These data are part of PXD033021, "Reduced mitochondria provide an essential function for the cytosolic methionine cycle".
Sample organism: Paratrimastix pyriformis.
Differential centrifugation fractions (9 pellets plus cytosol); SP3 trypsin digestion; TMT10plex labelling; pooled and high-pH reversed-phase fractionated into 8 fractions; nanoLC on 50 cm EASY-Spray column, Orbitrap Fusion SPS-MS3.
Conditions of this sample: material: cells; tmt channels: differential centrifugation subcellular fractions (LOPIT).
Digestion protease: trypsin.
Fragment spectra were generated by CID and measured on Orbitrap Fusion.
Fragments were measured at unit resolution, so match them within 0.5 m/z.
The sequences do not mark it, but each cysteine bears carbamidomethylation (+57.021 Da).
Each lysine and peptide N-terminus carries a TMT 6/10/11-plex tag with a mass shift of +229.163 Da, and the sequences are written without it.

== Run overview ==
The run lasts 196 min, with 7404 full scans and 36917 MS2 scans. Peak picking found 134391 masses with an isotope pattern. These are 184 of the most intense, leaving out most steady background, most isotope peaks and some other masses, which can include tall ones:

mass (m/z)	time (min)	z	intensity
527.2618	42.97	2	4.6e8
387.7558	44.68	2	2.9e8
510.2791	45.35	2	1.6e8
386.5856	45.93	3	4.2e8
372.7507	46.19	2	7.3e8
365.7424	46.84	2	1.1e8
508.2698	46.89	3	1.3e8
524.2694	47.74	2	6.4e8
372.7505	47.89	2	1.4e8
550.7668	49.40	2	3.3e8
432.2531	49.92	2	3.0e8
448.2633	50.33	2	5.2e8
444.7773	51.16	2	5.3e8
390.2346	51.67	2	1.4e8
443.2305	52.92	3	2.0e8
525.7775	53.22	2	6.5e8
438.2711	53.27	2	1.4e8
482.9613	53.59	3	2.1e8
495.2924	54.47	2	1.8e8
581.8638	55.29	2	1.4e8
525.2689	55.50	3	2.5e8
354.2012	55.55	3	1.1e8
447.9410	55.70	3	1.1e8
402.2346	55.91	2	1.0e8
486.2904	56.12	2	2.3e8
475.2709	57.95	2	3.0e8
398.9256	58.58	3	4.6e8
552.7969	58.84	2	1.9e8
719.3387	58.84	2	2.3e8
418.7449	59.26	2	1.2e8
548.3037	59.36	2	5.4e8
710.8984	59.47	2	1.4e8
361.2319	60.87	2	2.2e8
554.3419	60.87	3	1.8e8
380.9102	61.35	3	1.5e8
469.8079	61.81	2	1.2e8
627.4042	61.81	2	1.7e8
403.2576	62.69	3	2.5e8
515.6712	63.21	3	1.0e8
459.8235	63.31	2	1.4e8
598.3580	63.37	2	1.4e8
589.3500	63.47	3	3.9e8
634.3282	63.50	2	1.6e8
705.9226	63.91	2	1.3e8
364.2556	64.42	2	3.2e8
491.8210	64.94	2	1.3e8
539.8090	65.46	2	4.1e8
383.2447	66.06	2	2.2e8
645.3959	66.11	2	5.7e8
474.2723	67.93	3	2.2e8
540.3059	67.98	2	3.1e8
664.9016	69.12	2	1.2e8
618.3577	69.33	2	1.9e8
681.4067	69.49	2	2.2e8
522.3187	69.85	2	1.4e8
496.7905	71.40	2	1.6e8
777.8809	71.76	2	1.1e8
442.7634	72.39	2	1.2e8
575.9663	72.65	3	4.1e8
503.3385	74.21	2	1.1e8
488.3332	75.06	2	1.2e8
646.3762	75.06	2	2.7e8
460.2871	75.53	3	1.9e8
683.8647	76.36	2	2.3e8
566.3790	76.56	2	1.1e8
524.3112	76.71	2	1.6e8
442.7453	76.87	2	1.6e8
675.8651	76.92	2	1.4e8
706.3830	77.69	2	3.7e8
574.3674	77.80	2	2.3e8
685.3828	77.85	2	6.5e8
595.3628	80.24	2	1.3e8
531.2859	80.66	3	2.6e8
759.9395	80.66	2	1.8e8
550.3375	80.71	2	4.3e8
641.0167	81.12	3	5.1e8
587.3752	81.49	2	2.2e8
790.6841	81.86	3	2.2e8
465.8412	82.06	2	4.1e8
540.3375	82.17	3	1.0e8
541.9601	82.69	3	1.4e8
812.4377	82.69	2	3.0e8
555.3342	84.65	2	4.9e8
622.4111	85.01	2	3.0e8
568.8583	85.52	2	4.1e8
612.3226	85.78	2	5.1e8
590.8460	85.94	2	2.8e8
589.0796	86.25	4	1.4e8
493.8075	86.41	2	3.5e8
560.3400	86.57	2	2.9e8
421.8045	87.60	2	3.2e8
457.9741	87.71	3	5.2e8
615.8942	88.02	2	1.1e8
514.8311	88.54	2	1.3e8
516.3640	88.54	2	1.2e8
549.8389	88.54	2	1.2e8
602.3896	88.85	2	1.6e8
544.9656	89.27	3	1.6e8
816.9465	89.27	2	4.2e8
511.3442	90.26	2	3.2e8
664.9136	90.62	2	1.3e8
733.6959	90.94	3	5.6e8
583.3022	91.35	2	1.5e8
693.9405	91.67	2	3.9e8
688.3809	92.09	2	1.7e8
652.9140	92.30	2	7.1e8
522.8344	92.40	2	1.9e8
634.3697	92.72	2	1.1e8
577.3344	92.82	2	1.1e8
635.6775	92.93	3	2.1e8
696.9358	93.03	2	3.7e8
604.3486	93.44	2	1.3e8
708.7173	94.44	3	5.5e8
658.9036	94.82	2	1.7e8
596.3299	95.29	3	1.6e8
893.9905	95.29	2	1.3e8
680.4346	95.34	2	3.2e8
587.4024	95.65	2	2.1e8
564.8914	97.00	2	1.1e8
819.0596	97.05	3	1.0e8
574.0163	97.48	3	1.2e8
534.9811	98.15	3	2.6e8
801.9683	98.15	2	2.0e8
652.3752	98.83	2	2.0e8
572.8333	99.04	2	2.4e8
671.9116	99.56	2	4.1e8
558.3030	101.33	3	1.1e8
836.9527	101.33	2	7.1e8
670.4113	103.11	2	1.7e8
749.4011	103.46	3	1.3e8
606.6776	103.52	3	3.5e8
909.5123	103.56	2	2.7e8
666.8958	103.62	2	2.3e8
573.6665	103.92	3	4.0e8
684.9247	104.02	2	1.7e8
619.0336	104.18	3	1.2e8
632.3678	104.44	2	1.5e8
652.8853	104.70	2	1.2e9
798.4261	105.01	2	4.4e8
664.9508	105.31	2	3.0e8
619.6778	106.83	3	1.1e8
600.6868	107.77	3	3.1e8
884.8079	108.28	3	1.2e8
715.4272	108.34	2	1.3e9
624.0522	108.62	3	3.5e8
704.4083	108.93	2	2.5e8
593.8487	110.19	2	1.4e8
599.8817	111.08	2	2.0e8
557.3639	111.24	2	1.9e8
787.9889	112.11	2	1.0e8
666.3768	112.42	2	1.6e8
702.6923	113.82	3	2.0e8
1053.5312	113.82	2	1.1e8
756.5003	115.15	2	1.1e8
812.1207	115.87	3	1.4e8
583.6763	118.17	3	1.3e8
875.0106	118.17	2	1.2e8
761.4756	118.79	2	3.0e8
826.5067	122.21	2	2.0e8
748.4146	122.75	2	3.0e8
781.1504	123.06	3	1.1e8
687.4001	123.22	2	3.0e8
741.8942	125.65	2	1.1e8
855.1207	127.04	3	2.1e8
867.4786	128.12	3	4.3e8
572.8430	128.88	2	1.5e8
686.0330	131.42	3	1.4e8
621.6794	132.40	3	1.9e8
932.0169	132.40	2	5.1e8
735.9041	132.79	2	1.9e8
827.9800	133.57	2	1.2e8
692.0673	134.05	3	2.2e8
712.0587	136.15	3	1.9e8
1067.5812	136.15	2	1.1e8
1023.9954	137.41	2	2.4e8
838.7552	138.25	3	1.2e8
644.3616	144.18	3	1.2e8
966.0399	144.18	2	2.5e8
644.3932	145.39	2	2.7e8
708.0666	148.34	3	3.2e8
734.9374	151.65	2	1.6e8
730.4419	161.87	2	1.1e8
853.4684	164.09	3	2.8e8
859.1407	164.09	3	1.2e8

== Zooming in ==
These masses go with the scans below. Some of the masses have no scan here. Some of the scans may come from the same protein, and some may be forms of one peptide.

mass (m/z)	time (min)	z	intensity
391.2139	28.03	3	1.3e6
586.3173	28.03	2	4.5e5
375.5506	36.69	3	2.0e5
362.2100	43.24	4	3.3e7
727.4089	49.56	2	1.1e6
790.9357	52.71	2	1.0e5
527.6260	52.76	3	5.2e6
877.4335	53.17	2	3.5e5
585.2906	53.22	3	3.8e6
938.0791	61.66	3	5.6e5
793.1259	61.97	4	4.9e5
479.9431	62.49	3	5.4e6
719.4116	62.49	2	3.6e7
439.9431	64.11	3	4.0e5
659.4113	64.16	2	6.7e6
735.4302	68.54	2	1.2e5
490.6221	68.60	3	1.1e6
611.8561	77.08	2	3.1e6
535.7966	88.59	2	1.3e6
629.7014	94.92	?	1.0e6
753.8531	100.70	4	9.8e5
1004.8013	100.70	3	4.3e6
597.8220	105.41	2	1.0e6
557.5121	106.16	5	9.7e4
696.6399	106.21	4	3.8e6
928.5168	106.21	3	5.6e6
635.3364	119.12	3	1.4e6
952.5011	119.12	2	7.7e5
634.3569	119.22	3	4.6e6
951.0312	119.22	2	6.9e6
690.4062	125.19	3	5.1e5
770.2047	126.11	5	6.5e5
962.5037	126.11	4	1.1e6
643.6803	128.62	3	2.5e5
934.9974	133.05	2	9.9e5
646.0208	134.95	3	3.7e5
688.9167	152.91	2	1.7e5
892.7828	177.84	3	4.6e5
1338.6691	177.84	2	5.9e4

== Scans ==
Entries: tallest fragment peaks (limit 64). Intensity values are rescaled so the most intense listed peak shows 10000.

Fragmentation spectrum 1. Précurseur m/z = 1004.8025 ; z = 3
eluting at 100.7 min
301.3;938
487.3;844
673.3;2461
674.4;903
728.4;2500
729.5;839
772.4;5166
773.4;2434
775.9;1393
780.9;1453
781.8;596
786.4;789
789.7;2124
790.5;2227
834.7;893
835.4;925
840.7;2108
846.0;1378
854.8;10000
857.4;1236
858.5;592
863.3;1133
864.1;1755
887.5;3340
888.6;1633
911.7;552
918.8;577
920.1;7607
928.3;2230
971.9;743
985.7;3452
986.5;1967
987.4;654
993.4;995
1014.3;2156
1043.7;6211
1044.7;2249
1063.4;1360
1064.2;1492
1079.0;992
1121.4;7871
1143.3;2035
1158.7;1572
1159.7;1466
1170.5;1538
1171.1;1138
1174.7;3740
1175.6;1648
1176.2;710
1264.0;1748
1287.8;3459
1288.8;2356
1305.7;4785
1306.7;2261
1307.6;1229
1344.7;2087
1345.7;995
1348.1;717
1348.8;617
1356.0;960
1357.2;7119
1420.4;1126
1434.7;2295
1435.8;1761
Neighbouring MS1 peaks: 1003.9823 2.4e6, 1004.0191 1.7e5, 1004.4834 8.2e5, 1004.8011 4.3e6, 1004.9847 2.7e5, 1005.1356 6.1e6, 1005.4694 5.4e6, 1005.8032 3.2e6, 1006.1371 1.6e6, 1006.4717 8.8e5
Putative peptide: APQSDEATEEGPHEMMGVDVGELAQR
Confidence: near certain, 99%
Not ruled out: none close
What each peak is: 487.3 y4 | 673.3 y6 | 772.4 y7 | 887.5 y8 | 1043.7 y10 | 1174.7 y11 | 1305.7 y12 | 1434.7 y13 | 786.4 y14^2 | 834.7 y15^2 | 863.3 y16^2 | 1143.3 y21^2 | 301.3 b1 | 728.4 b5 | 857.4 b6 | 1158.7 b9 | 1287.8 b10 | 1344.7 b11 | 789.7 b13^2 | 854.8 b14^2 | 920.1 b15^2 | 985.7 b16^2 | 1014.3 b17^2 | 1063.4 b18^2 | 1121.4 b19^2 | 1170.5 b20^2 | 1264.0 b22^2 | 1356.0 b24^2 | 780.9 b13-H2O^2 | 928.3 y17^2 or b7 | 674.4 y6+i | 729.5 b5+i | 773.4 y7+i | 858.5 b6+i | 888.6 y8+i | 1044.7 y10+i | 1175.6 y11+i | 1288.8 b10+i | 1306.7 y12+i | 1345.7 b11+i | 1435.8 y13+i

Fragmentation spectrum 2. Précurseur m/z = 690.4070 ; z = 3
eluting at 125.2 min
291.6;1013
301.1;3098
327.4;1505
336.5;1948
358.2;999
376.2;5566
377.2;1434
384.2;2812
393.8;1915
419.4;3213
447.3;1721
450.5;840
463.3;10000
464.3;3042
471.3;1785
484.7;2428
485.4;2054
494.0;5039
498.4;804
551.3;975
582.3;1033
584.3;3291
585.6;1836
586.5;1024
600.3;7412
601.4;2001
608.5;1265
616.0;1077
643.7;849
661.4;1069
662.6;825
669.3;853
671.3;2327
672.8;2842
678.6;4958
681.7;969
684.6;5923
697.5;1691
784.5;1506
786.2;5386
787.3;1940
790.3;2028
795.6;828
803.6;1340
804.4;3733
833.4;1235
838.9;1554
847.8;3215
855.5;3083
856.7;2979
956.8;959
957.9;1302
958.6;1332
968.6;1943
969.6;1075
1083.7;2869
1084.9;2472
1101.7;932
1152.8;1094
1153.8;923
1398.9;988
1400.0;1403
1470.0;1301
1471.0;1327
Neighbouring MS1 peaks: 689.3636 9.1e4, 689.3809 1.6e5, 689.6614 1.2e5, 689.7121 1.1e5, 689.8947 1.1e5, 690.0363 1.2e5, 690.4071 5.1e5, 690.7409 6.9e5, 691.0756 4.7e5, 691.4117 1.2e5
Putative peptide: QLILSAIDSIDAHSK
Confidence: near certain, 99%
Not ruled out: none close
What each peak is: 376.2 y1 | 463.3 y2 | 600.3 y3 | 671.3 y4 | 336.5 y4^2 | 786.2 y5 | 393.8 y5^2 | 450.5 y6^2 | 494.0 y7^2 | 551.3 y8^2 | 643.7 y10^2 | 358.2 b1 | 471.3 b2 | 584.3 b3 | 697.5 b4 | 784.5 b5 | 855.5 b6 | 968.6 b7 | 1083.7 b8 | 804.4 b13^2 | 847.8 b14^2 | 484.7 b7^2 or y7-H2O^2 | 838.9 b14-NH3^2 or b14-H2O^2 | 684.6 parent-H2O^3 | 377.2 y1+i | 464.3 y2+i | 601.4 y3+i | 787.3 y5+i | 969.6 b7+i

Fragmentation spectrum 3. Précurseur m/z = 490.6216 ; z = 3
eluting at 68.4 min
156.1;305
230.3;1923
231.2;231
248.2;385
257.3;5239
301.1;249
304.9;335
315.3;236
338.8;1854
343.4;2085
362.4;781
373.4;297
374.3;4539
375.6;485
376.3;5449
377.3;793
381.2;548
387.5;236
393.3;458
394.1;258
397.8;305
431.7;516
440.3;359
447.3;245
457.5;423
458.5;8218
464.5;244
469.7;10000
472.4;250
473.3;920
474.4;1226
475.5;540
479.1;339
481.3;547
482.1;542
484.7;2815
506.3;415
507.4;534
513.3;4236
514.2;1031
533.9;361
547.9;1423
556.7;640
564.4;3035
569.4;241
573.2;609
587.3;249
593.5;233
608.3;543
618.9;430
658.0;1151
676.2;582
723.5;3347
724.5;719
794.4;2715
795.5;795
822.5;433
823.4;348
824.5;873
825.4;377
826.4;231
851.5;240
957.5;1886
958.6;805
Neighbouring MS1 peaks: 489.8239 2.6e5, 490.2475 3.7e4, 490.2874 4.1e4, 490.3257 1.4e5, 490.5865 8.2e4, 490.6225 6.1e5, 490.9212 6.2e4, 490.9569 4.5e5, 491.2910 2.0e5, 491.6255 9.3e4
Putative peptide: LPPADAYHK
Confidence: near certain, 99%
Not ruled out: none close
What each peak is: 376.3 y1 | 513.3 y2 | 257.3 y2^2 | 374.3 y4^2 | 564.4 y8^2 | 343.4 b1 | 440.3 b2 | 608.3 b4 | 723.5 b5 | 362.4 b5^2 | 794.4 b6 | 397.8 b6^2 | 957.5 b7 | 547.9 b8^2 | 458.5 y6-H2O^2 | 315.3 a1 | 484.7 parent-H2O^3 | 377.3 y1+i | 514.2 y2+i | 724.5 b5+i | 795.5 b6+i | 958.6 b7+i

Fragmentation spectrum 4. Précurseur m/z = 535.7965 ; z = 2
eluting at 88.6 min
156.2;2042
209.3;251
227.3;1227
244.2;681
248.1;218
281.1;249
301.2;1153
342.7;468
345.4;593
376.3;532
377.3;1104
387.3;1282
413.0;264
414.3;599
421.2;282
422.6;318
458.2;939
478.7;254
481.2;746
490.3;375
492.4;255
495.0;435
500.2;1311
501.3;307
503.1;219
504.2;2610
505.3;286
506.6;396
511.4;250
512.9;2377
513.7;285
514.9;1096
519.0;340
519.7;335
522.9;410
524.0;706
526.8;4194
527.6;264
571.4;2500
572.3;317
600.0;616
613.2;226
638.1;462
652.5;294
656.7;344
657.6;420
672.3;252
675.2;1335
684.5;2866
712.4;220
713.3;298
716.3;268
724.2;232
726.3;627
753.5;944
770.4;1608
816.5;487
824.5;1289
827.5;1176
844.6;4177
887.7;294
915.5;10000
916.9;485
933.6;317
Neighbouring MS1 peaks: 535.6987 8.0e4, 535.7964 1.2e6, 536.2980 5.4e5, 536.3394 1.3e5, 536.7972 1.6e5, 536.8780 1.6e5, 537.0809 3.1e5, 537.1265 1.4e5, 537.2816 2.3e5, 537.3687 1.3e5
Putative peptide: DLILCAH
Confidence: near certain, 99%
Not ruled out: none close
What each peak is: 156.2 y1 | 227.3 y2 | 387.3 y3 | 500.2 y4 | 613.2 y5 | 726.3 y6 | 345.4 b1 | 458.2 b2 | 571.4 b3 | 684.5 b4 | 844.6 b5 | 915.5 b6 | 526.8 parent-H2O^2 | 501.3 y4+i | 572.3 b3+i

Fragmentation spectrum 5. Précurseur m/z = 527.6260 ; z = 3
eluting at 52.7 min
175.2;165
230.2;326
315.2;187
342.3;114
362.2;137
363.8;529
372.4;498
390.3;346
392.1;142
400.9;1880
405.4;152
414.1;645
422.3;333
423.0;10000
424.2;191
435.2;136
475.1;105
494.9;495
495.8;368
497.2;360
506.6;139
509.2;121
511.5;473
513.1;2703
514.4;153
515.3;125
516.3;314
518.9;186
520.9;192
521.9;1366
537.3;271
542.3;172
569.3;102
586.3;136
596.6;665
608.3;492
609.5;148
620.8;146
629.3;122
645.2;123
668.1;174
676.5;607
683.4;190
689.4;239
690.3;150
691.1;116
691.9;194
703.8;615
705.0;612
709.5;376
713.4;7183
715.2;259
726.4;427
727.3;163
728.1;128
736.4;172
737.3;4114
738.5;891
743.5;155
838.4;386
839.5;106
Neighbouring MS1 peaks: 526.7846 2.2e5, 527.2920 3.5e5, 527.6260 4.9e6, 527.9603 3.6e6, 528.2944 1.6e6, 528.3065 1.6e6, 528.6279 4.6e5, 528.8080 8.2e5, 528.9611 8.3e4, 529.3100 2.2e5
Putative peptide: CFAETPNKR
Confidence: near certain, 99%
Not ruled out: none close
What each peak is: 372.4 y4^2 | 423.0 y5^2 | 596.6 y8^2 | 390.3 b1 | 537.3 b2 | 608.3 b3 | 737.3 b4 | 838.4 b5 | 703.8 b8^2 | 516.3 b7-H2O^2 | 521.9 parent-H2O^3 | 609.5 b3+i | 839.5 b5+i

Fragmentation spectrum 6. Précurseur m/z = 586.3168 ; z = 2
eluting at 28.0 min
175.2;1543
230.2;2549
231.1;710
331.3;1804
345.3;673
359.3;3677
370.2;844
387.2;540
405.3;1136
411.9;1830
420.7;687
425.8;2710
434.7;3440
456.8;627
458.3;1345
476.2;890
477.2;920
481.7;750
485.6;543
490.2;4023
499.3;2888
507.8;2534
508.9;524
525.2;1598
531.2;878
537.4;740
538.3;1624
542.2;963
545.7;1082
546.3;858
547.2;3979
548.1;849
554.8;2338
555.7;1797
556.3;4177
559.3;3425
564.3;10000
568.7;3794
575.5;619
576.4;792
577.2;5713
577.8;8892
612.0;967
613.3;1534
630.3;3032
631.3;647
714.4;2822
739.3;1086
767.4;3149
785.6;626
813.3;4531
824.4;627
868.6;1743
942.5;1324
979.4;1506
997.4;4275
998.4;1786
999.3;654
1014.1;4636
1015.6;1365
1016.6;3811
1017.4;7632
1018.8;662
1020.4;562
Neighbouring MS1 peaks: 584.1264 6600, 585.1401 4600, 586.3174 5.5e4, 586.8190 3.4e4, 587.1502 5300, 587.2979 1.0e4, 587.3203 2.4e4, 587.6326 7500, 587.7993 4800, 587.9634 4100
Putative peptide: EVTAHTER
Confidence: near certain, 99%
Not ruled out: none close
What each peak is: 175.2 y1 | 405.3 y3 | 542.2 y4 | 613.3 y5 | 714.4 y6 | 813.3 y7 | 359.3 b1 | 458.3 b2 | 559.3 b3 | 630.3 b4 | 767.4 b5 | 868.6 b6 | 434.7 b6^2 | 997.4 b7 | 499.3 b7^2 | 387.2 y3-H2O | 979.4 b7-H2O | 331.3 a1 | 531.2 a3 | 577.8 parent-H2O^2 | 631.3 b4+i | 998.4 b7+i

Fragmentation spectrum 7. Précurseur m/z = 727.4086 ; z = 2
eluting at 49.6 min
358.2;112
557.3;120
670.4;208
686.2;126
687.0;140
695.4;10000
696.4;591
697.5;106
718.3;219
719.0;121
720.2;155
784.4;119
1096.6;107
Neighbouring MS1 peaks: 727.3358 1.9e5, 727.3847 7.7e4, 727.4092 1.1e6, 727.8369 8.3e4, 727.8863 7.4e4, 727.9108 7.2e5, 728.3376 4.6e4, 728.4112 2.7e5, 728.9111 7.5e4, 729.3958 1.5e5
Putative peptide: QQALSSSM[Oxidation]K
Confidence: very likely, 90%
Not ruled out: none close
What each peak is: 557.3 b3 | 670.4 b4 | 718.3 parent-H2O^2

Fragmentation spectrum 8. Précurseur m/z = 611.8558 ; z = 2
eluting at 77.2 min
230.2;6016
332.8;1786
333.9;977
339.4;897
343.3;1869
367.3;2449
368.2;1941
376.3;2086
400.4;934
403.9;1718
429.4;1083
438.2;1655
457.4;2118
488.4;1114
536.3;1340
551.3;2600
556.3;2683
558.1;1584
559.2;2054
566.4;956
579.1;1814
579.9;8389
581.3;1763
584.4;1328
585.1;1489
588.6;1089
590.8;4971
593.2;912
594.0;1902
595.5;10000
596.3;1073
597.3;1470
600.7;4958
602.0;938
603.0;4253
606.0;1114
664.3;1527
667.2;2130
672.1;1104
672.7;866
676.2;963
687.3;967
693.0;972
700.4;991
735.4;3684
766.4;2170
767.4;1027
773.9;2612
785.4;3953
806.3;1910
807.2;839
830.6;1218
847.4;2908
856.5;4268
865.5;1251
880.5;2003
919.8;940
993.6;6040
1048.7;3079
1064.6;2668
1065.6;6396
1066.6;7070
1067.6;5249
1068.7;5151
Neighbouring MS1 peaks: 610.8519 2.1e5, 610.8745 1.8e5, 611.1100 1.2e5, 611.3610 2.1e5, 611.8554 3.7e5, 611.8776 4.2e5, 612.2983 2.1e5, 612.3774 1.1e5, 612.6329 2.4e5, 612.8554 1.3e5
Putative peptide: GGLVMCK
Confidence: very likely, 90%
Not ruled out: none close
What each peak is: 376.3 y1 | 536.3 y2 | 667.2 y3 | 766.4 y4 | 457.4 b3 | 556.3 b4 | 687.3 b5 | 847.4 b6 | 429.4 a3 | 603.0 parent-H2O^2 | 767.4 y4+i

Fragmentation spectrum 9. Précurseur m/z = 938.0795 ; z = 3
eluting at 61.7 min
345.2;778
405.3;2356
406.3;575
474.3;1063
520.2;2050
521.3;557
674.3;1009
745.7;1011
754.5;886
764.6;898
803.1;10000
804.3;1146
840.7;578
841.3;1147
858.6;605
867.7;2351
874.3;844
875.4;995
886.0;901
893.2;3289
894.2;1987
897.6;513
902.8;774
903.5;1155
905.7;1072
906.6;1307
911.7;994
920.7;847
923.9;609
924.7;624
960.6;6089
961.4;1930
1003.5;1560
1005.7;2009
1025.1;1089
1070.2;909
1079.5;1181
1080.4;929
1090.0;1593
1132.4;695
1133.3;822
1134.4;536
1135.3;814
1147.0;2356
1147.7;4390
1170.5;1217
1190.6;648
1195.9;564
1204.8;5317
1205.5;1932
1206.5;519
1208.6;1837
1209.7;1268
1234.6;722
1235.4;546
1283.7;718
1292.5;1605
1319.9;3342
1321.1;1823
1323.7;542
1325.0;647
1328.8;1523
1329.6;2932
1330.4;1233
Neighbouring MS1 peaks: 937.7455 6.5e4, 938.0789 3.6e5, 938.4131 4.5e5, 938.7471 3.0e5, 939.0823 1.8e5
Putative peptide: DEAEEAEEKDEADEEDDTER
Confidence: near certain, 99%
Not ruled out: none close
What each peak is: 405.3 y3 | 520.2 y4 | 893.2 y7 | 1079.5 y9 | 1208.6 y10 | 1323.7 y11 | 841.3 y12^2 | 905.7 y13^2 | 1005.7 y15^2 | 1070.2 y16^2 | 1234.6 y19^2 | 345.2 b1 | 474.3 b2 | 674.3 b4 | 874.3 b6 | 1003.5 b7 | 1132.4 b8 | 803.1 b10^2 | 867.7 b11^2 | 902.8 b12^2 | 960.6 b13^2 | 1025.1 b14^2 | 1090.0 b15^2 | 1147.0 b16^2 | 1204.8 b17^2 | 1319.9 b19^2 | 875.4 y7-H2O | 1190.6 y10-H2O | 858.6 b11-H2O^2 | 406.3 y3+i | 521.3 y4+i | 894.2 y7+i | 1080.4 y9+i | 1209.7 y10+i

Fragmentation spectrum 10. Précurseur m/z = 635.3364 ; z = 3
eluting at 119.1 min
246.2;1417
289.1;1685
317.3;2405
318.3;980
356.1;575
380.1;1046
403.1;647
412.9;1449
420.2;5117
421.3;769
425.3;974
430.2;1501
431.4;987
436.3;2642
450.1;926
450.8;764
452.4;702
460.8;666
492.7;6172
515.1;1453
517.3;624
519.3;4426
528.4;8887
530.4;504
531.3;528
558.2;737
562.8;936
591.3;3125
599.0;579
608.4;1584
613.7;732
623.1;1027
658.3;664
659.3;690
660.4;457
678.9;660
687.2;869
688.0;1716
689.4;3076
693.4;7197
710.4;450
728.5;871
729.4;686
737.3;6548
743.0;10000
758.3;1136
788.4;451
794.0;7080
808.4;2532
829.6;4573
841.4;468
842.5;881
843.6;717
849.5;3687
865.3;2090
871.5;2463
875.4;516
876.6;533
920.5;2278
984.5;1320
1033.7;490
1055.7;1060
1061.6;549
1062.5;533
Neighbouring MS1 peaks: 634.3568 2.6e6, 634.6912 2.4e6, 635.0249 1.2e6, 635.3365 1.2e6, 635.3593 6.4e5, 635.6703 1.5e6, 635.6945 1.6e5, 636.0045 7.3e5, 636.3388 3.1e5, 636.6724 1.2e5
Putative peptide: QAEEALLACGLVMNR
Confidence: near certain, 99%
Not ruled out: none close
What each peak is: 289.1 y2 | 420.2 y3 | 519.3 y4 | 689.4 y6 | 849.5 y7 | 425.3 y7^2 | 920.5 y8 | 460.8 y8^2 | 517.3 y9^2 | 558.2 b3 | 758.3 b5 | 871.5 b6 | 436.3 b6^2 | 984.5 b7 | 492.7 b7^2 | 1055.7 b8 | 528.4 b8^2 | 608.4 b9^2 | 693.4 b11^2 | 743.0 b12^2 | 808.4 b13^2 | 403.1 y3-NH3 | 530.4 a3 | 421.3 y3+i

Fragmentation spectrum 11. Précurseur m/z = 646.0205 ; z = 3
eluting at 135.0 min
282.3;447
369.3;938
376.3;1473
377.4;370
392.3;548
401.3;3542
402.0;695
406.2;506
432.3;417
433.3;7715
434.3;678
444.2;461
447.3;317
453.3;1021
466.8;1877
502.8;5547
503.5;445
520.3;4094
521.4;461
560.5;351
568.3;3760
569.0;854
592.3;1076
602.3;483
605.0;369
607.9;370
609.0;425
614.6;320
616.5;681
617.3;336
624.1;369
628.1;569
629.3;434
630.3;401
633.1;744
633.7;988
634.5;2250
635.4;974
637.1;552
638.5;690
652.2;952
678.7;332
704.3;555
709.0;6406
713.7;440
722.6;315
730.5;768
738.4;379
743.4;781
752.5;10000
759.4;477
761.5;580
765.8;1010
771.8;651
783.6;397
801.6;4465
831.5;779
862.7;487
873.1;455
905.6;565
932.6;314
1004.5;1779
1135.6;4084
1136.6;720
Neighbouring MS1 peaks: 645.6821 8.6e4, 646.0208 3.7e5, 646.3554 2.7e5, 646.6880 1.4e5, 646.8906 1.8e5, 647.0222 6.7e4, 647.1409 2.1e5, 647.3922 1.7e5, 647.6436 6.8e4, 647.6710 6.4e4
Putative peptide: CSPMSLVMPALSGK
Confidence: near certain, 99%
Not ruled out: none close
What each peak is: 376.3 y1 | 433.3 y2 | 520.3 y3 | 801.6 y6 | 401.3 y6^2 | 932.6 y7 | 466.8 y7^2 | 730.5 y12^2 | 905.6 b6 | 453.3 b6^2 | 1004.5 b7 | 502.8 b7^2 | 1135.6 b8 | 568.3 b8^2 | 652.2 b10^2 | 709.0 b11^2 | 752.5 b12^2 | 783.6 y6-H2O | 377.4 y1+i | 434.3 y2+i | 521.4 y3+i | 1136.6 b8+i

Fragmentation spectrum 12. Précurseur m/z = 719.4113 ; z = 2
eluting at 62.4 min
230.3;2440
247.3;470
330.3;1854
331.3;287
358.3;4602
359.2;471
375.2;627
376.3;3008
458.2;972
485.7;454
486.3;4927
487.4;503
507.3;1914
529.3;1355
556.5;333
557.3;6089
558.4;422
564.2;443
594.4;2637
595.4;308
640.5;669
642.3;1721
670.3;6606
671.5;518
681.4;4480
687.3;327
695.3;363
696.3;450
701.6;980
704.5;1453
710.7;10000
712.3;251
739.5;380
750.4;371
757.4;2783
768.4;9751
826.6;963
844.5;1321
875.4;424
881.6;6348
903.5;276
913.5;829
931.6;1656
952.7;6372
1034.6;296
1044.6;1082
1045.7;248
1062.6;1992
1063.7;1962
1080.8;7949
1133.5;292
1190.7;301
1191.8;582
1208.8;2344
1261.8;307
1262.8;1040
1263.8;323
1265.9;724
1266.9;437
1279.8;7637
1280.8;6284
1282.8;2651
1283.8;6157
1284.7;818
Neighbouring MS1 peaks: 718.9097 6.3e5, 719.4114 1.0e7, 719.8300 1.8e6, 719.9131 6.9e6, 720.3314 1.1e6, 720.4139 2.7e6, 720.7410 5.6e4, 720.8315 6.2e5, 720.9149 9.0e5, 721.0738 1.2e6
Putative peptide: QQALSSSMK
Confidence: near certain, 99%
Not ruled out: none close
What each peak is: 376.3 y1 | 507.3 y2 | 594.4 y3 | 681.4 y4 | 768.4 y5 | 881.6 y6 | 952.7 y7 | 1080.8 y8 | 358.3 b1 | 486.3 b2 | 557.3 b3 | 670.3 b4 | 757.4 b5 | 844.5 b6 | 931.6 b7 | 1062.6 b8 | 750.4 y5-H2O | 739.5 b5-H2O | 826.6 b6-H2O | 913.5 b7-H2O | 1044.6 b8-H2O | 330.3 a1 | 458.2 a2 | 529.3 a3 | 903.5 a7 | 1034.6 a8 | 710.7 parent-H2O^2 | 487.4 b2+i | 558.4 b3+i | 595.4 y3+i | 671.5 b4+i

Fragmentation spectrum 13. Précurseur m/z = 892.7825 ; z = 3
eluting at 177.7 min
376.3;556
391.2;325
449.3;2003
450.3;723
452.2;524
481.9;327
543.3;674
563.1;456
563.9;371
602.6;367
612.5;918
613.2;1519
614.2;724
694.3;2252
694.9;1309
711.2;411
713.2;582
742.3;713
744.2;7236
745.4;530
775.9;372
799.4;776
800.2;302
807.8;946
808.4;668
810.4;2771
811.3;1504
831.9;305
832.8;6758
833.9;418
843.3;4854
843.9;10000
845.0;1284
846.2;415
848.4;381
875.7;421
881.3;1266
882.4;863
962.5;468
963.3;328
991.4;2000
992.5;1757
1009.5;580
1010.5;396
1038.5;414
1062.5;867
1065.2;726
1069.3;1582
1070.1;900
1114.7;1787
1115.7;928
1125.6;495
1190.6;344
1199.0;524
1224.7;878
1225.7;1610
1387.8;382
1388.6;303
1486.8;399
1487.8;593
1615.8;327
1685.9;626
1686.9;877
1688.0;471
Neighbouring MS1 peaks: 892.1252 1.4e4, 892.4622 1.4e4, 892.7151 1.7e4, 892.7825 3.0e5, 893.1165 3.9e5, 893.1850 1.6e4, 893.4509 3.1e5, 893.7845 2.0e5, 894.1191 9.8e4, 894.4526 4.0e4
Putative peptide: LMEPVYYVYVQAPADCVPAVY
Confidence: very likely, 90%
Not ruled out: none close
What each peak is: 449.3 y4 | 991.4 y9 | 1062.5 y10 | 1190.6 y11 | 799.4 b5 | 962.5 b6 | 1125.6 b7 | 1224.7 b8 | 1387.8 b9 | 694.3 b9^2 | 1486.8 b10 | 744.2 b10^2 | 807.8 b11^2 | 1685.9 b12 | 843.9 b12^2 | 1065.2 b16^2 | 1114.7 b17^2 | 450.3 y4+i | 963.3 b6+i | 1388.6 b9+i

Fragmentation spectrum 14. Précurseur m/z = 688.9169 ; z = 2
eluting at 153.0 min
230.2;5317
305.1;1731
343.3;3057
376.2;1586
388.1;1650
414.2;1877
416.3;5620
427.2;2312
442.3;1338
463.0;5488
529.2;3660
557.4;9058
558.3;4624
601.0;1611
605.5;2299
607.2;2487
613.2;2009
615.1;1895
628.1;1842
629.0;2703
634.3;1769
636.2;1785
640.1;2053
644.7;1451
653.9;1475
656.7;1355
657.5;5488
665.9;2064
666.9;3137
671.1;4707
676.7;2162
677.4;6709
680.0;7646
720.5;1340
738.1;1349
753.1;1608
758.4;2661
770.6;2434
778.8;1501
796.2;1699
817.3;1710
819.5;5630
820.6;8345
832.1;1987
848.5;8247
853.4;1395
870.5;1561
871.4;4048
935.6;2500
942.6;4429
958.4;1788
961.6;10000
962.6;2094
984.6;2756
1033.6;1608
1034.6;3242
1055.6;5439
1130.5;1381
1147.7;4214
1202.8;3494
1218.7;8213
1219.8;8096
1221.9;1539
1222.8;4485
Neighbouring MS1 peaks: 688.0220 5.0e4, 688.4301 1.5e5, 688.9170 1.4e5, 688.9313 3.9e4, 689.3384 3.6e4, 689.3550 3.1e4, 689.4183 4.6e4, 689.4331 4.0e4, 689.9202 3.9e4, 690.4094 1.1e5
Putative peptide: WIQLTALFR
Confidence: near certain, 99%
Not ruled out: none close
What each peak is: 607.2 y5 | 720.5 y6 | 848.5 y7 | 961.6 y8 | 416.3 b1 | 529.2 b2 | 657.5 b3 | 770.6 b4 | 871.4 b5 | 942.6 b6 | 1055.6 b7 | 1202.8 b8 | 305.1 y2-NH3 | 853.4 b5-H2O | 388.1 a1 | 680.0 parent-H2O^2 | 962.6 y8+i

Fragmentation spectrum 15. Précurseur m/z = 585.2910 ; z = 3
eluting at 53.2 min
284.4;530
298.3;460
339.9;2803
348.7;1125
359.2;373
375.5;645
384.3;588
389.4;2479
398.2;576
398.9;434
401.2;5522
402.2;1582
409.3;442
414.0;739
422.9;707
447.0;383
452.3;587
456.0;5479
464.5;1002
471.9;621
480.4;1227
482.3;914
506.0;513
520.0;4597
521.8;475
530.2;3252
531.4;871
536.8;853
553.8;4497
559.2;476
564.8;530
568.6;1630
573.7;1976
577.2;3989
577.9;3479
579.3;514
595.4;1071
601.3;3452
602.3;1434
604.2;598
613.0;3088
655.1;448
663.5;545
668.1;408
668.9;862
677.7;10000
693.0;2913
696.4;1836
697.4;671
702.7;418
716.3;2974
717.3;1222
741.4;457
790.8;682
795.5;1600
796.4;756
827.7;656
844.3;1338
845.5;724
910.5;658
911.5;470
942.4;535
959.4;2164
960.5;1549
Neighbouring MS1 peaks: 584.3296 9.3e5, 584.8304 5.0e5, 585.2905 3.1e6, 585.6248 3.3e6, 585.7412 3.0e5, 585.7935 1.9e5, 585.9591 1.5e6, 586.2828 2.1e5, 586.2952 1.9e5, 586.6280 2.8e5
Putative peptide: HDLTVDQDAEPER
Confidence: near certain, 99%
Not ruled out: none close
What each peak is: 401.2 y3 | 530.2 y4 | 601.3 y5 | 716.3 y6 | 844.3 y7 | 422.9 y7^2 | 959.4 y8 | 480.4 y8^2 | 482.3 b2 | 595.4 b3 | 696.4 b4 | 348.7 b4^2 | 795.5 b5 | 398.2 b5^2 | 910.5 b6 | 456.0 b6^2 | 520.0 b7^2 | 577.2 b8^2 | 613.0 b9^2 | 677.7 b10^2 | 942.4 y8-NH3 | 402.2 y3+i | 602.3 y5+i | 697.4 b4+i | 717.3 y6+i | 796.4 b5+i | 845.5 y7+i | 911.5 b6+i | 960.5 y8+i

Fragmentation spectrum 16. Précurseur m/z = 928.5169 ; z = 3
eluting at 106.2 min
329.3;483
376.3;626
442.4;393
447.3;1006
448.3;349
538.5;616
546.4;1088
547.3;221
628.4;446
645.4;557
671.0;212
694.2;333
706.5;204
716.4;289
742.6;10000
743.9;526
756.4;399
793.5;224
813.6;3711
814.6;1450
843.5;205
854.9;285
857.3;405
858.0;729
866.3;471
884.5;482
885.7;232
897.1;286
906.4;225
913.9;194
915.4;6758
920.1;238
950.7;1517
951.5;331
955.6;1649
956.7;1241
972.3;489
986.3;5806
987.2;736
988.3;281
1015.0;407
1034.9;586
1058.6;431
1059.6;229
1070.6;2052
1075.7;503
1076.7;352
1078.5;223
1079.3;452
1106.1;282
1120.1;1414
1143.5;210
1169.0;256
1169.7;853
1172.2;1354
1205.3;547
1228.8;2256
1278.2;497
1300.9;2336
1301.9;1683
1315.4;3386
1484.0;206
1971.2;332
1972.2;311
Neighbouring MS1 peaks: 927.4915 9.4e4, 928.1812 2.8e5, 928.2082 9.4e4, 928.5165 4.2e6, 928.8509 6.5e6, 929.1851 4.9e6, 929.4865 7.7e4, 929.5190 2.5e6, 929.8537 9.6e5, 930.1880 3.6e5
Putative peptide: VLGEQYRPPVDTEDAAPAVVAK
Confidence: near certain, 99%
Not ruled out: none close
What each peak is: 376.3 y1 | 447.3 y2 | 546.4 y3 | 645.4 y4 | 716.4 y5 | 813.6 y6 | 884.5 y7 | 955.6 y8 | 1070.6 y9 | 1300.9 y11 | 854.9 y15^2 | 1078.5 y18^2 | 329.3 b1 | 442.4 b2 | 756.4 b5 | 1075.7 b7 | 538.5 b7^2 | 742.6 b11^2 | 915.4 b14^2 | 950.7 b15^2 | 986.3 b16^2 | 1058.6 b7-NH3 | 448.3 y2+i | 547.3 y3+i | 814.6 y6+i | 956.7 y8+i | 1059.6 b7-NH3+i | 1076.7 b7+i | 1301.9 y11+i

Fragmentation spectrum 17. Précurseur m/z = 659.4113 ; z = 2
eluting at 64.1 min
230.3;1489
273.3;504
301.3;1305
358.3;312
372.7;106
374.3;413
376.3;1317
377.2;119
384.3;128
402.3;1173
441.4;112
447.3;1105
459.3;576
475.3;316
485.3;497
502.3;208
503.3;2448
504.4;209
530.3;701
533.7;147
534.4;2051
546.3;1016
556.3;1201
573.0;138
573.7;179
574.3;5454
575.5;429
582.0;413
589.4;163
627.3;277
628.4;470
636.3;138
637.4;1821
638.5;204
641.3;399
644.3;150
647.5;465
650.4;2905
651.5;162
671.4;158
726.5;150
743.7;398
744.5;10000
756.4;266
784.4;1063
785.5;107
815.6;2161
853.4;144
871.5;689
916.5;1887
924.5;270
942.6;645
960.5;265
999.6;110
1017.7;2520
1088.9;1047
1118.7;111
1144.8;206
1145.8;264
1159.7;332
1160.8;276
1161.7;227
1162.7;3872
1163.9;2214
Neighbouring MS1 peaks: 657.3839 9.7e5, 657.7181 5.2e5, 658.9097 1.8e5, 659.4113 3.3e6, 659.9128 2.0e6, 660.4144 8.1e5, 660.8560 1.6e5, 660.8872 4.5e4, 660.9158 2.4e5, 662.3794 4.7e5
Putative peptide: ATTAPISAK
Confidence: near certain, 99%
Not ruled out: none close
What each peak is: 376.3 y1 | 447.3 y2 | 534.4 y3 | 647.5 y4 | 744.5 y5 | 815.6 y6 | 916.5 y7 | 1017.7 y8 | 301.3 b1 | 402.3 b2 | 503.3 b3 | 574.3 b4 | 671.4 b5 | 784.4 b6 | 871.5 b7 | 942.6 b8 | 358.3 y1-H2O | 726.5 y5-H2O | 384.3 b2-H2O | 485.3 b3-H2O | 556.3 b4-H2O | 924.5 b8-H2O | 273.3 a1 | 374.3 a2 | 475.3 a3 | 546.3 a4 | 756.4 a6 | 650.4 parent-H2O^2 | 377.2 y1+i | 504.4 b3+i | 575.5 b4+i | 785.5 b6+i

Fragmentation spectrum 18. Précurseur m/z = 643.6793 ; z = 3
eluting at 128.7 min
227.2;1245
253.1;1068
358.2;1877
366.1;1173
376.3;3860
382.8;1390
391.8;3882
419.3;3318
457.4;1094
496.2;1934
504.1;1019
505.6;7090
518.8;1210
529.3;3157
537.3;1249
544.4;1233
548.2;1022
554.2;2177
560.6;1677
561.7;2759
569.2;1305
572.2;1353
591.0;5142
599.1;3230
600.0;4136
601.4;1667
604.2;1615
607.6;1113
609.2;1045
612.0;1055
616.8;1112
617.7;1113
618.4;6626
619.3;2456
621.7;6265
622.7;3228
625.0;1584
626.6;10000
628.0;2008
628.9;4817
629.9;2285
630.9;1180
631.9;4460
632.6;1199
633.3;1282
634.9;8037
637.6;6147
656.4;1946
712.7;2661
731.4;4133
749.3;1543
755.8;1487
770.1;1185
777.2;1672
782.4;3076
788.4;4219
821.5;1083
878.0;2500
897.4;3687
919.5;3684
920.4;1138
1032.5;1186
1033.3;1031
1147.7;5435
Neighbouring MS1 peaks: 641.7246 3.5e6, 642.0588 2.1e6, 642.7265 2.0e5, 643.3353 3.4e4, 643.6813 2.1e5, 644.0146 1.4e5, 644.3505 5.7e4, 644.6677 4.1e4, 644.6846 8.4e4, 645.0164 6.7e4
Putative peptide: QFLIGMLDHPEMIR
Confidence: near certain, 99%
Not ruled out: none close
What each peak is: 419.3 y3 | 548.2 y4 | 782.4 y6 | 391.8 y6^2 | 897.4 y7 | 600.0 y10^2 | 656.4 y11^2 | 358.2 b1 | 618.4 b3 | 731.4 b4 | 788.4 b5 | 919.5 b6 | 1032.5 b7 | 1147.7 b8 | 755.8 b11^2 | 821.5 b12^2 | 878.0 b13^2 | 601.4 b3-NH3 | 505.6 y8^2 or b2 | 637.6 parent-H2O^3 | 619.3 b3+i | 920.4 b6+i

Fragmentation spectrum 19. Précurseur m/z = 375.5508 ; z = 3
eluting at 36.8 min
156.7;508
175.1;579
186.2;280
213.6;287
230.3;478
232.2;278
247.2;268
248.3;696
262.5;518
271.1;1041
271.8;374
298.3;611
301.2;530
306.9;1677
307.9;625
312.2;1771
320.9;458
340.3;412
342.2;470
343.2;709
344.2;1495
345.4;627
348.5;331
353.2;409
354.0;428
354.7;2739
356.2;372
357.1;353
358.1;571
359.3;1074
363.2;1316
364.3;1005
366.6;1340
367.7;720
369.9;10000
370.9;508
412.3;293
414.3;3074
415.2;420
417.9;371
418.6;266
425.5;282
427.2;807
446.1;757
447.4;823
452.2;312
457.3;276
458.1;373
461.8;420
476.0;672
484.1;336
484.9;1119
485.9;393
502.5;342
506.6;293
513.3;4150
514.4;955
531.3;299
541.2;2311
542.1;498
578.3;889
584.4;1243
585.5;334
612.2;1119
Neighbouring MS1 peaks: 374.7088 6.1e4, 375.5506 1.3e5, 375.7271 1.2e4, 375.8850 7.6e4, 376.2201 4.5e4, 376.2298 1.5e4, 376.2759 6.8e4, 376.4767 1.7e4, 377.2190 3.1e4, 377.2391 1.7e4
Putative peptide: ALVANN[Deamidated]HR
Confidence: likely, 80%
Not ruled out: ALVAN[Deamidated]NHR (long shot, 15%)
These differ only in where the modification sits.
What each peak is, assuming the first: 175.1 y1 | 312.2 y2 | 427.2 y3 | 541.2 y4 | 271.1 y4^2 | 612.2 y5 | 306.9 y5^2 | 301.2 b1 | 414.3 b2 | 513.3 b3 | 584.4 b4 | 369.9 parent-H2O^3 | 415.2 b2+i | 514.4 b3+i | 542.1 y4+i | 585.5 b4+i

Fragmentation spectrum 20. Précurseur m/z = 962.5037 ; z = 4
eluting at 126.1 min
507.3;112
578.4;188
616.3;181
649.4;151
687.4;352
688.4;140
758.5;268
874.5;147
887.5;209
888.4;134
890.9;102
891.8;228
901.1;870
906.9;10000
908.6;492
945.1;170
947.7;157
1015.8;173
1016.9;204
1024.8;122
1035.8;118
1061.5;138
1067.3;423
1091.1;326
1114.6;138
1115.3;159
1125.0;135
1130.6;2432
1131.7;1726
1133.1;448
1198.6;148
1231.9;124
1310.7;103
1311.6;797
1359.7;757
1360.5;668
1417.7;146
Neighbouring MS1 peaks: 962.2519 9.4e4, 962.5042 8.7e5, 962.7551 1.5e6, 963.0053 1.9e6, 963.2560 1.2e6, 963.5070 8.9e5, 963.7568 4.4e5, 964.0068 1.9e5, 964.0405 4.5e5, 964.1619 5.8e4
Putative peptide: TATLAAEQDPPEFDTHIFRPLQFNTQAAMK
Confidence: very likely, 90%
Not ruled out: none close
What each peak is: 1359.7 y21^2 | 906.9 y21^3 | 687.4 b5 | 758.5 b6 | 887.5 b7 | 1130.6 b9 | 688.4 b5+i | 888.4 b7+i | 1131.7 b9+i

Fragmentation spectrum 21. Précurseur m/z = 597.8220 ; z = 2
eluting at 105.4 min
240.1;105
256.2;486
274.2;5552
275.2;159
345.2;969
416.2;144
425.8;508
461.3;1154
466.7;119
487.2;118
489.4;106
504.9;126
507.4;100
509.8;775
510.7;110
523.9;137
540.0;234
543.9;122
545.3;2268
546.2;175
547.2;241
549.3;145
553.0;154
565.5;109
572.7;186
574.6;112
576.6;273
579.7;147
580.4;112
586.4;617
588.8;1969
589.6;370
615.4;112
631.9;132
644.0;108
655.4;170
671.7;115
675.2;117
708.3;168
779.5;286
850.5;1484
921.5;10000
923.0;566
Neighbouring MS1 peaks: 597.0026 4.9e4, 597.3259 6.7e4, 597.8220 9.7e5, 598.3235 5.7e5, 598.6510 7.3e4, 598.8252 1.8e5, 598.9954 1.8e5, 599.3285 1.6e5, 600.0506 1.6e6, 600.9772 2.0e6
Putative peptide: YFPAAAAPAS
Confidence: near certain, 99%
Not ruled out: none close
What each peak is: 274.2 y3 | 345.2 y4 | 779.5 b5 | 850.5 b6 | 921.5 b7 | 256.2 y3-H2O | 588.8 parent-H2O^2

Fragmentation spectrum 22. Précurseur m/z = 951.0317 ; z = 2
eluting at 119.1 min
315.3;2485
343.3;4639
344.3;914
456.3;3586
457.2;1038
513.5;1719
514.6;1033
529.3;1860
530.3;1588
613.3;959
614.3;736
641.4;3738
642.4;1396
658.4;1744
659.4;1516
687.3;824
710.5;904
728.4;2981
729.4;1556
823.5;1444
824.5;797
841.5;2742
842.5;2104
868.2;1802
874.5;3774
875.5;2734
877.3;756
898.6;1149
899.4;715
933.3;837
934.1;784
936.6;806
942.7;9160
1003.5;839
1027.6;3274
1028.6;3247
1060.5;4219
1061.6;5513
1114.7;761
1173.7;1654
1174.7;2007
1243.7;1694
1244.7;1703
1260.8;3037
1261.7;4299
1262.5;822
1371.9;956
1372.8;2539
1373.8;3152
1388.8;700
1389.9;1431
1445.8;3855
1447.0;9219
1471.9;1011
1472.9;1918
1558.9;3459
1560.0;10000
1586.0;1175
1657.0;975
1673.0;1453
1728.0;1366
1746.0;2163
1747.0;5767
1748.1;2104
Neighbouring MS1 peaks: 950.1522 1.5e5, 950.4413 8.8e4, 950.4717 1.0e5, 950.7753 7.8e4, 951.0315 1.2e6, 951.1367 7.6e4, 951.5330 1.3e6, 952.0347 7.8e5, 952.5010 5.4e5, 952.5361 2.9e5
Putative peptide: ILGQSLGESEEVLAAR
Confidence: near certain, 99%
Not ruled out: none close
What each peak is: 529.3 y5 | 658.4 y6 | 874.5 y8 | 1003.5 y9 | 1060.5 y10 | 1173.7 y11 | 1260.8 y12 | 1388.8 y13 | 1445.8 y14 | 1558.9 y15 | 343.3 b1 | 456.3 b2 | 513.5 b3 | 641.4 b4 | 728.4 b5 | 841.5 b6 | 898.6 b7 | 1027.6 b8 | 1114.7 b9 | 1243.7 b10 | 1372.8 b11 | 1471.9 b12 | 710.5 b5-H2O | 823.5 b6-H2O | 315.3 a1 | 457.2 b2+i | 642.4 b4+i | 729.4 b5+i | 875.5 y8+i | 899.4 b7+i

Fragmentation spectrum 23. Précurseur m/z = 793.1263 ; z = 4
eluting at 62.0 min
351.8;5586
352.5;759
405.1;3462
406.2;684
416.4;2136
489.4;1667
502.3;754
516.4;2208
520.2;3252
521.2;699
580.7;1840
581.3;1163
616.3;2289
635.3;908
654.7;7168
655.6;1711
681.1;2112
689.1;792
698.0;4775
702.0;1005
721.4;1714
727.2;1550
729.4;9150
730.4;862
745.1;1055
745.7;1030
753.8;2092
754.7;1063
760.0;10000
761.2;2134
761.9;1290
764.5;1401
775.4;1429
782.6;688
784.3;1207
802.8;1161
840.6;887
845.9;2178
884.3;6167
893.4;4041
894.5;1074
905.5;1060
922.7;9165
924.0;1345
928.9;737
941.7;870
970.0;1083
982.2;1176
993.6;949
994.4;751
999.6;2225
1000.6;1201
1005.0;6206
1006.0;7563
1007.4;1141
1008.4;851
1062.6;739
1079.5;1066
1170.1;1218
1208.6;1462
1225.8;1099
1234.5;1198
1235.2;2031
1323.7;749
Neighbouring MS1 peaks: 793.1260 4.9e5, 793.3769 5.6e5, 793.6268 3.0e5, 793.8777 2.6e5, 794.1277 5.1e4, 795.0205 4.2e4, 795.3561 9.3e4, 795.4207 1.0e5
Against scan 9, the neutral mass is about 357.26 Da heavier. The peaks in common include that scan's y3, y4, y7, y9, y10, y11, y13^2 and y19^2.
Putative peptide: KDEAEEAEEKDEADEEDDTER
Confidence: near certain, 99%
Not ruled out: none close
What each peak is: 405.1 y3 | 520.2 y4 | 635.3 y5 | 764.5 y6 | 893.4 y7 | 1079.5 y9 | 1208.6 y10 | 1323.7 y11 | 905.5 y13^2 | 970.0 y14^2 | 1170.1 y18^2 | 1234.5 y19^2 | 351.8 b2^2 | 416.4 b3^2 | 516.4 b5^2 | 580.7 b6^2 | 681.1 b8^2 | 924.0 b10^2 | 654.7 b11^3 | 698.0 b12^3 | 760.0 b14^3 | 802.8 b15^3 | 845.9 b16^3 | 922.7 b18^3 | 502.3 y4-H2O | 616.3 b7^2 or b10^3 | 884.3 b17^3 or b4-H2O | 406.2 y3+i | 521.2 y4+i | 894.5 y7+i

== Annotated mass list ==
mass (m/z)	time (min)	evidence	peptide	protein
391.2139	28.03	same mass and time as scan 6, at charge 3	EVTAHTER	Nucleolar protein 1 (A0ABQ8UXL4)
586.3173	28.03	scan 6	EVTAHTER	Nucleolar protein 1 (A0ABQ8UXL4)
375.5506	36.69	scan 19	ALVANN[Deamidated]HR (site uncertain)	Nucleolar protein 1 (A0ABQ8UXL4)
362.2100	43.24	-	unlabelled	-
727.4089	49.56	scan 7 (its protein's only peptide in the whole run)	QQALSSSM[Oxidation]K	RRM domain-containing protein (A0ABQ8U8U7) (rests on one peptide)
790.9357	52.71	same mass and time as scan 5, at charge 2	CFAETPNKR	Small nuclear ribonucleoprotein component (A0ABQ8UKZ9)
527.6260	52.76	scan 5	CFAETPNKR	Small nuclear ribonucleoprotein component (A0ABQ8UKZ9)
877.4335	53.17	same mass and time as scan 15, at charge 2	HDLTVDQDAEPER	Small nuclear ribonucleoprotein component (A0ABQ8UKZ9)
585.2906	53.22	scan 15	HDLTVDQDAEPER	Small nuclear ribonucleoprotein component (A0ABQ8UKZ9)
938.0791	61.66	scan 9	DEAEEAEEKDEADEEDDTER	Nucleolar protein 1 (A0ABQ8UXL4)
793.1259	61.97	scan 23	KDEAEEAEEKDEADEEDDTER	Nucleolar protein 1 (A0ABQ8UXL4)
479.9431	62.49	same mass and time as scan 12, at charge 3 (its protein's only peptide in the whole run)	QQALSSSMK	RRM domain-containing protein (A0ABQ8U8U7) (rests on one peptide)
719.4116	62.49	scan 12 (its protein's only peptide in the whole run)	QQALSSSMK	RRM domain-containing protein (A0ABQ8U8U7) (rests on one peptide)
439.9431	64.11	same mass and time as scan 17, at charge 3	ATTAPISAK	Small nuclear ribonucleoprotein component (A0ABQ8UKZ9)
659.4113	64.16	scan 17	ATTAPISAK	Small nuclear ribonucleoprotein component (A0ABQ8UKZ9)
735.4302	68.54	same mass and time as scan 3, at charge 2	LPPADAYHK	Small nuclear ribonucleoprotein component (A0ABQ8UKZ9)
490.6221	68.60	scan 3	LPPADAYHK	Small nuclear ribonucleoprotein component (A0ABQ8UKZ9)
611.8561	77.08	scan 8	GGLVMCK	Serine hydroxymethyltransferase (A0ABQ8UKY6)
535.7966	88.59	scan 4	DLILCAH	Nucleolar protein 1 (A0ABQ8UXL4)
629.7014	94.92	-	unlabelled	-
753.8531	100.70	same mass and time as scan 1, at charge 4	APQSDEATEEGPHEMMGVDVGELAQR	Nucleolar protein 1 (A0ABQ8UXL4)
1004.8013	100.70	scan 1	APQSDEATEEGPHEMMGVDVGELAQR	Nucleolar protein 1 (A0ABQ8UXL4)
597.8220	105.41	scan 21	YFPAAAAPAS	Serine hydroxymethyltransferase (A0ABQ8UKY6)
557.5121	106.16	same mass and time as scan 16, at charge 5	VLGEQYRPPVDTEDAAPAVVAK	Small nuclear ribonucleoprotein component (A0ABQ8UKZ9)
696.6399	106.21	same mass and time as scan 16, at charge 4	VLGEQYRPPVDTEDAAPAVVAK	Small nuclear ribonucleoprotein component (A0ABQ8UKZ9)
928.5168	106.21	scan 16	VLGEQYRPPVDTEDAAPAVVAK	Small nuclear ribonucleoprotein component (A0ABQ8UKZ9)
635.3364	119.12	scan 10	QAEEALLACGLVMNR	Serine hydroxymethyltransferase (A0ABQ8UKY6)
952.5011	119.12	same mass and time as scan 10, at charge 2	QAEEALLACGLVMNR	Serine hydroxymethyltransferase (A0ABQ8UKY6)
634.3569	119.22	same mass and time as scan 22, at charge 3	ILGQSLGESEEVLAAR	Small nuclear ribonucleoprotein component (A0ABQ8UKZ9)
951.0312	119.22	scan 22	ILGQSLGESEEVLAAR	Small nuclear ribonucleoprotein component (A0ABQ8UKZ9)
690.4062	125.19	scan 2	QLILSAIDSIDAHSK	Nucleolar protein 1 (A0ABQ8UXL4)
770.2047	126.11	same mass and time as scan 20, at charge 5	TATLAAEQDPPEFDTHIFRPLQFNTQAAMK	Small nuclear ribonucleoprotein component (A0ABQ8UKZ9)
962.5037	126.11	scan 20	TATLAAEQDPPEFDTHIFRPLQFNTQAAMK	Small nuclear ribonucleoprotein component (A0ABQ8UKZ9)
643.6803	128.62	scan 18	QFLIGMLDHPEMIR	Small nuclear ribonucleoprotein component (A0ABQ8UKZ9)
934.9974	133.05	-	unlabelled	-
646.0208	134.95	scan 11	CSPMSLVMPALSGK	Small nuclear ribonucleoprotein component (A0ABQ8UKZ9)
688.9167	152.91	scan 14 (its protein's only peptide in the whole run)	WIQLTALFR	Dephospho-CoA kinase (A0ABQ8UT23) (rests on one peptide)
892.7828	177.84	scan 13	LMEPVYYVYVQAPADCVPAVY	Small nuclear ribonucleoprotein component (A0ABQ8UKZ9)
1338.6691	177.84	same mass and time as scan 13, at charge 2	LMEPVYYVYVQAPADCVPAVY	Small nuclear ribonucleoprotein component (A0ABQ8UKZ9)

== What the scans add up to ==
- Scans 1, 2, 4, 6, 9, 19 and 23: 7 peptides of Nucleolar protein 1 (PAPYR_1303, A0ABQ8UXL4). These scans cover residues 80-87, 94-119, 301-308, 360-366, 370-384 and 628-648 of its 895 residues.
- Scans 3, 5, 11, 13, 15, 16, 17, 18, 20 and 22: 10 peptides of Small nuclear ribonucleoprotein component (PAPYR_3939, A0ABQ8UKZ9). These scans cover residues 108-129, 146-159, 207-220, 274-282, 424-439, 553-574, 607-636, 721-729 and 850-870 of its 995 residues.
- Scans 8, 10 and 21: 3 peptides of Serine hydroxymethyltransferase (PAPYR_5925, A0ABQ8UKY6). These scans cover residues 318-324, 410-424 and 530-539 of its 539 residues.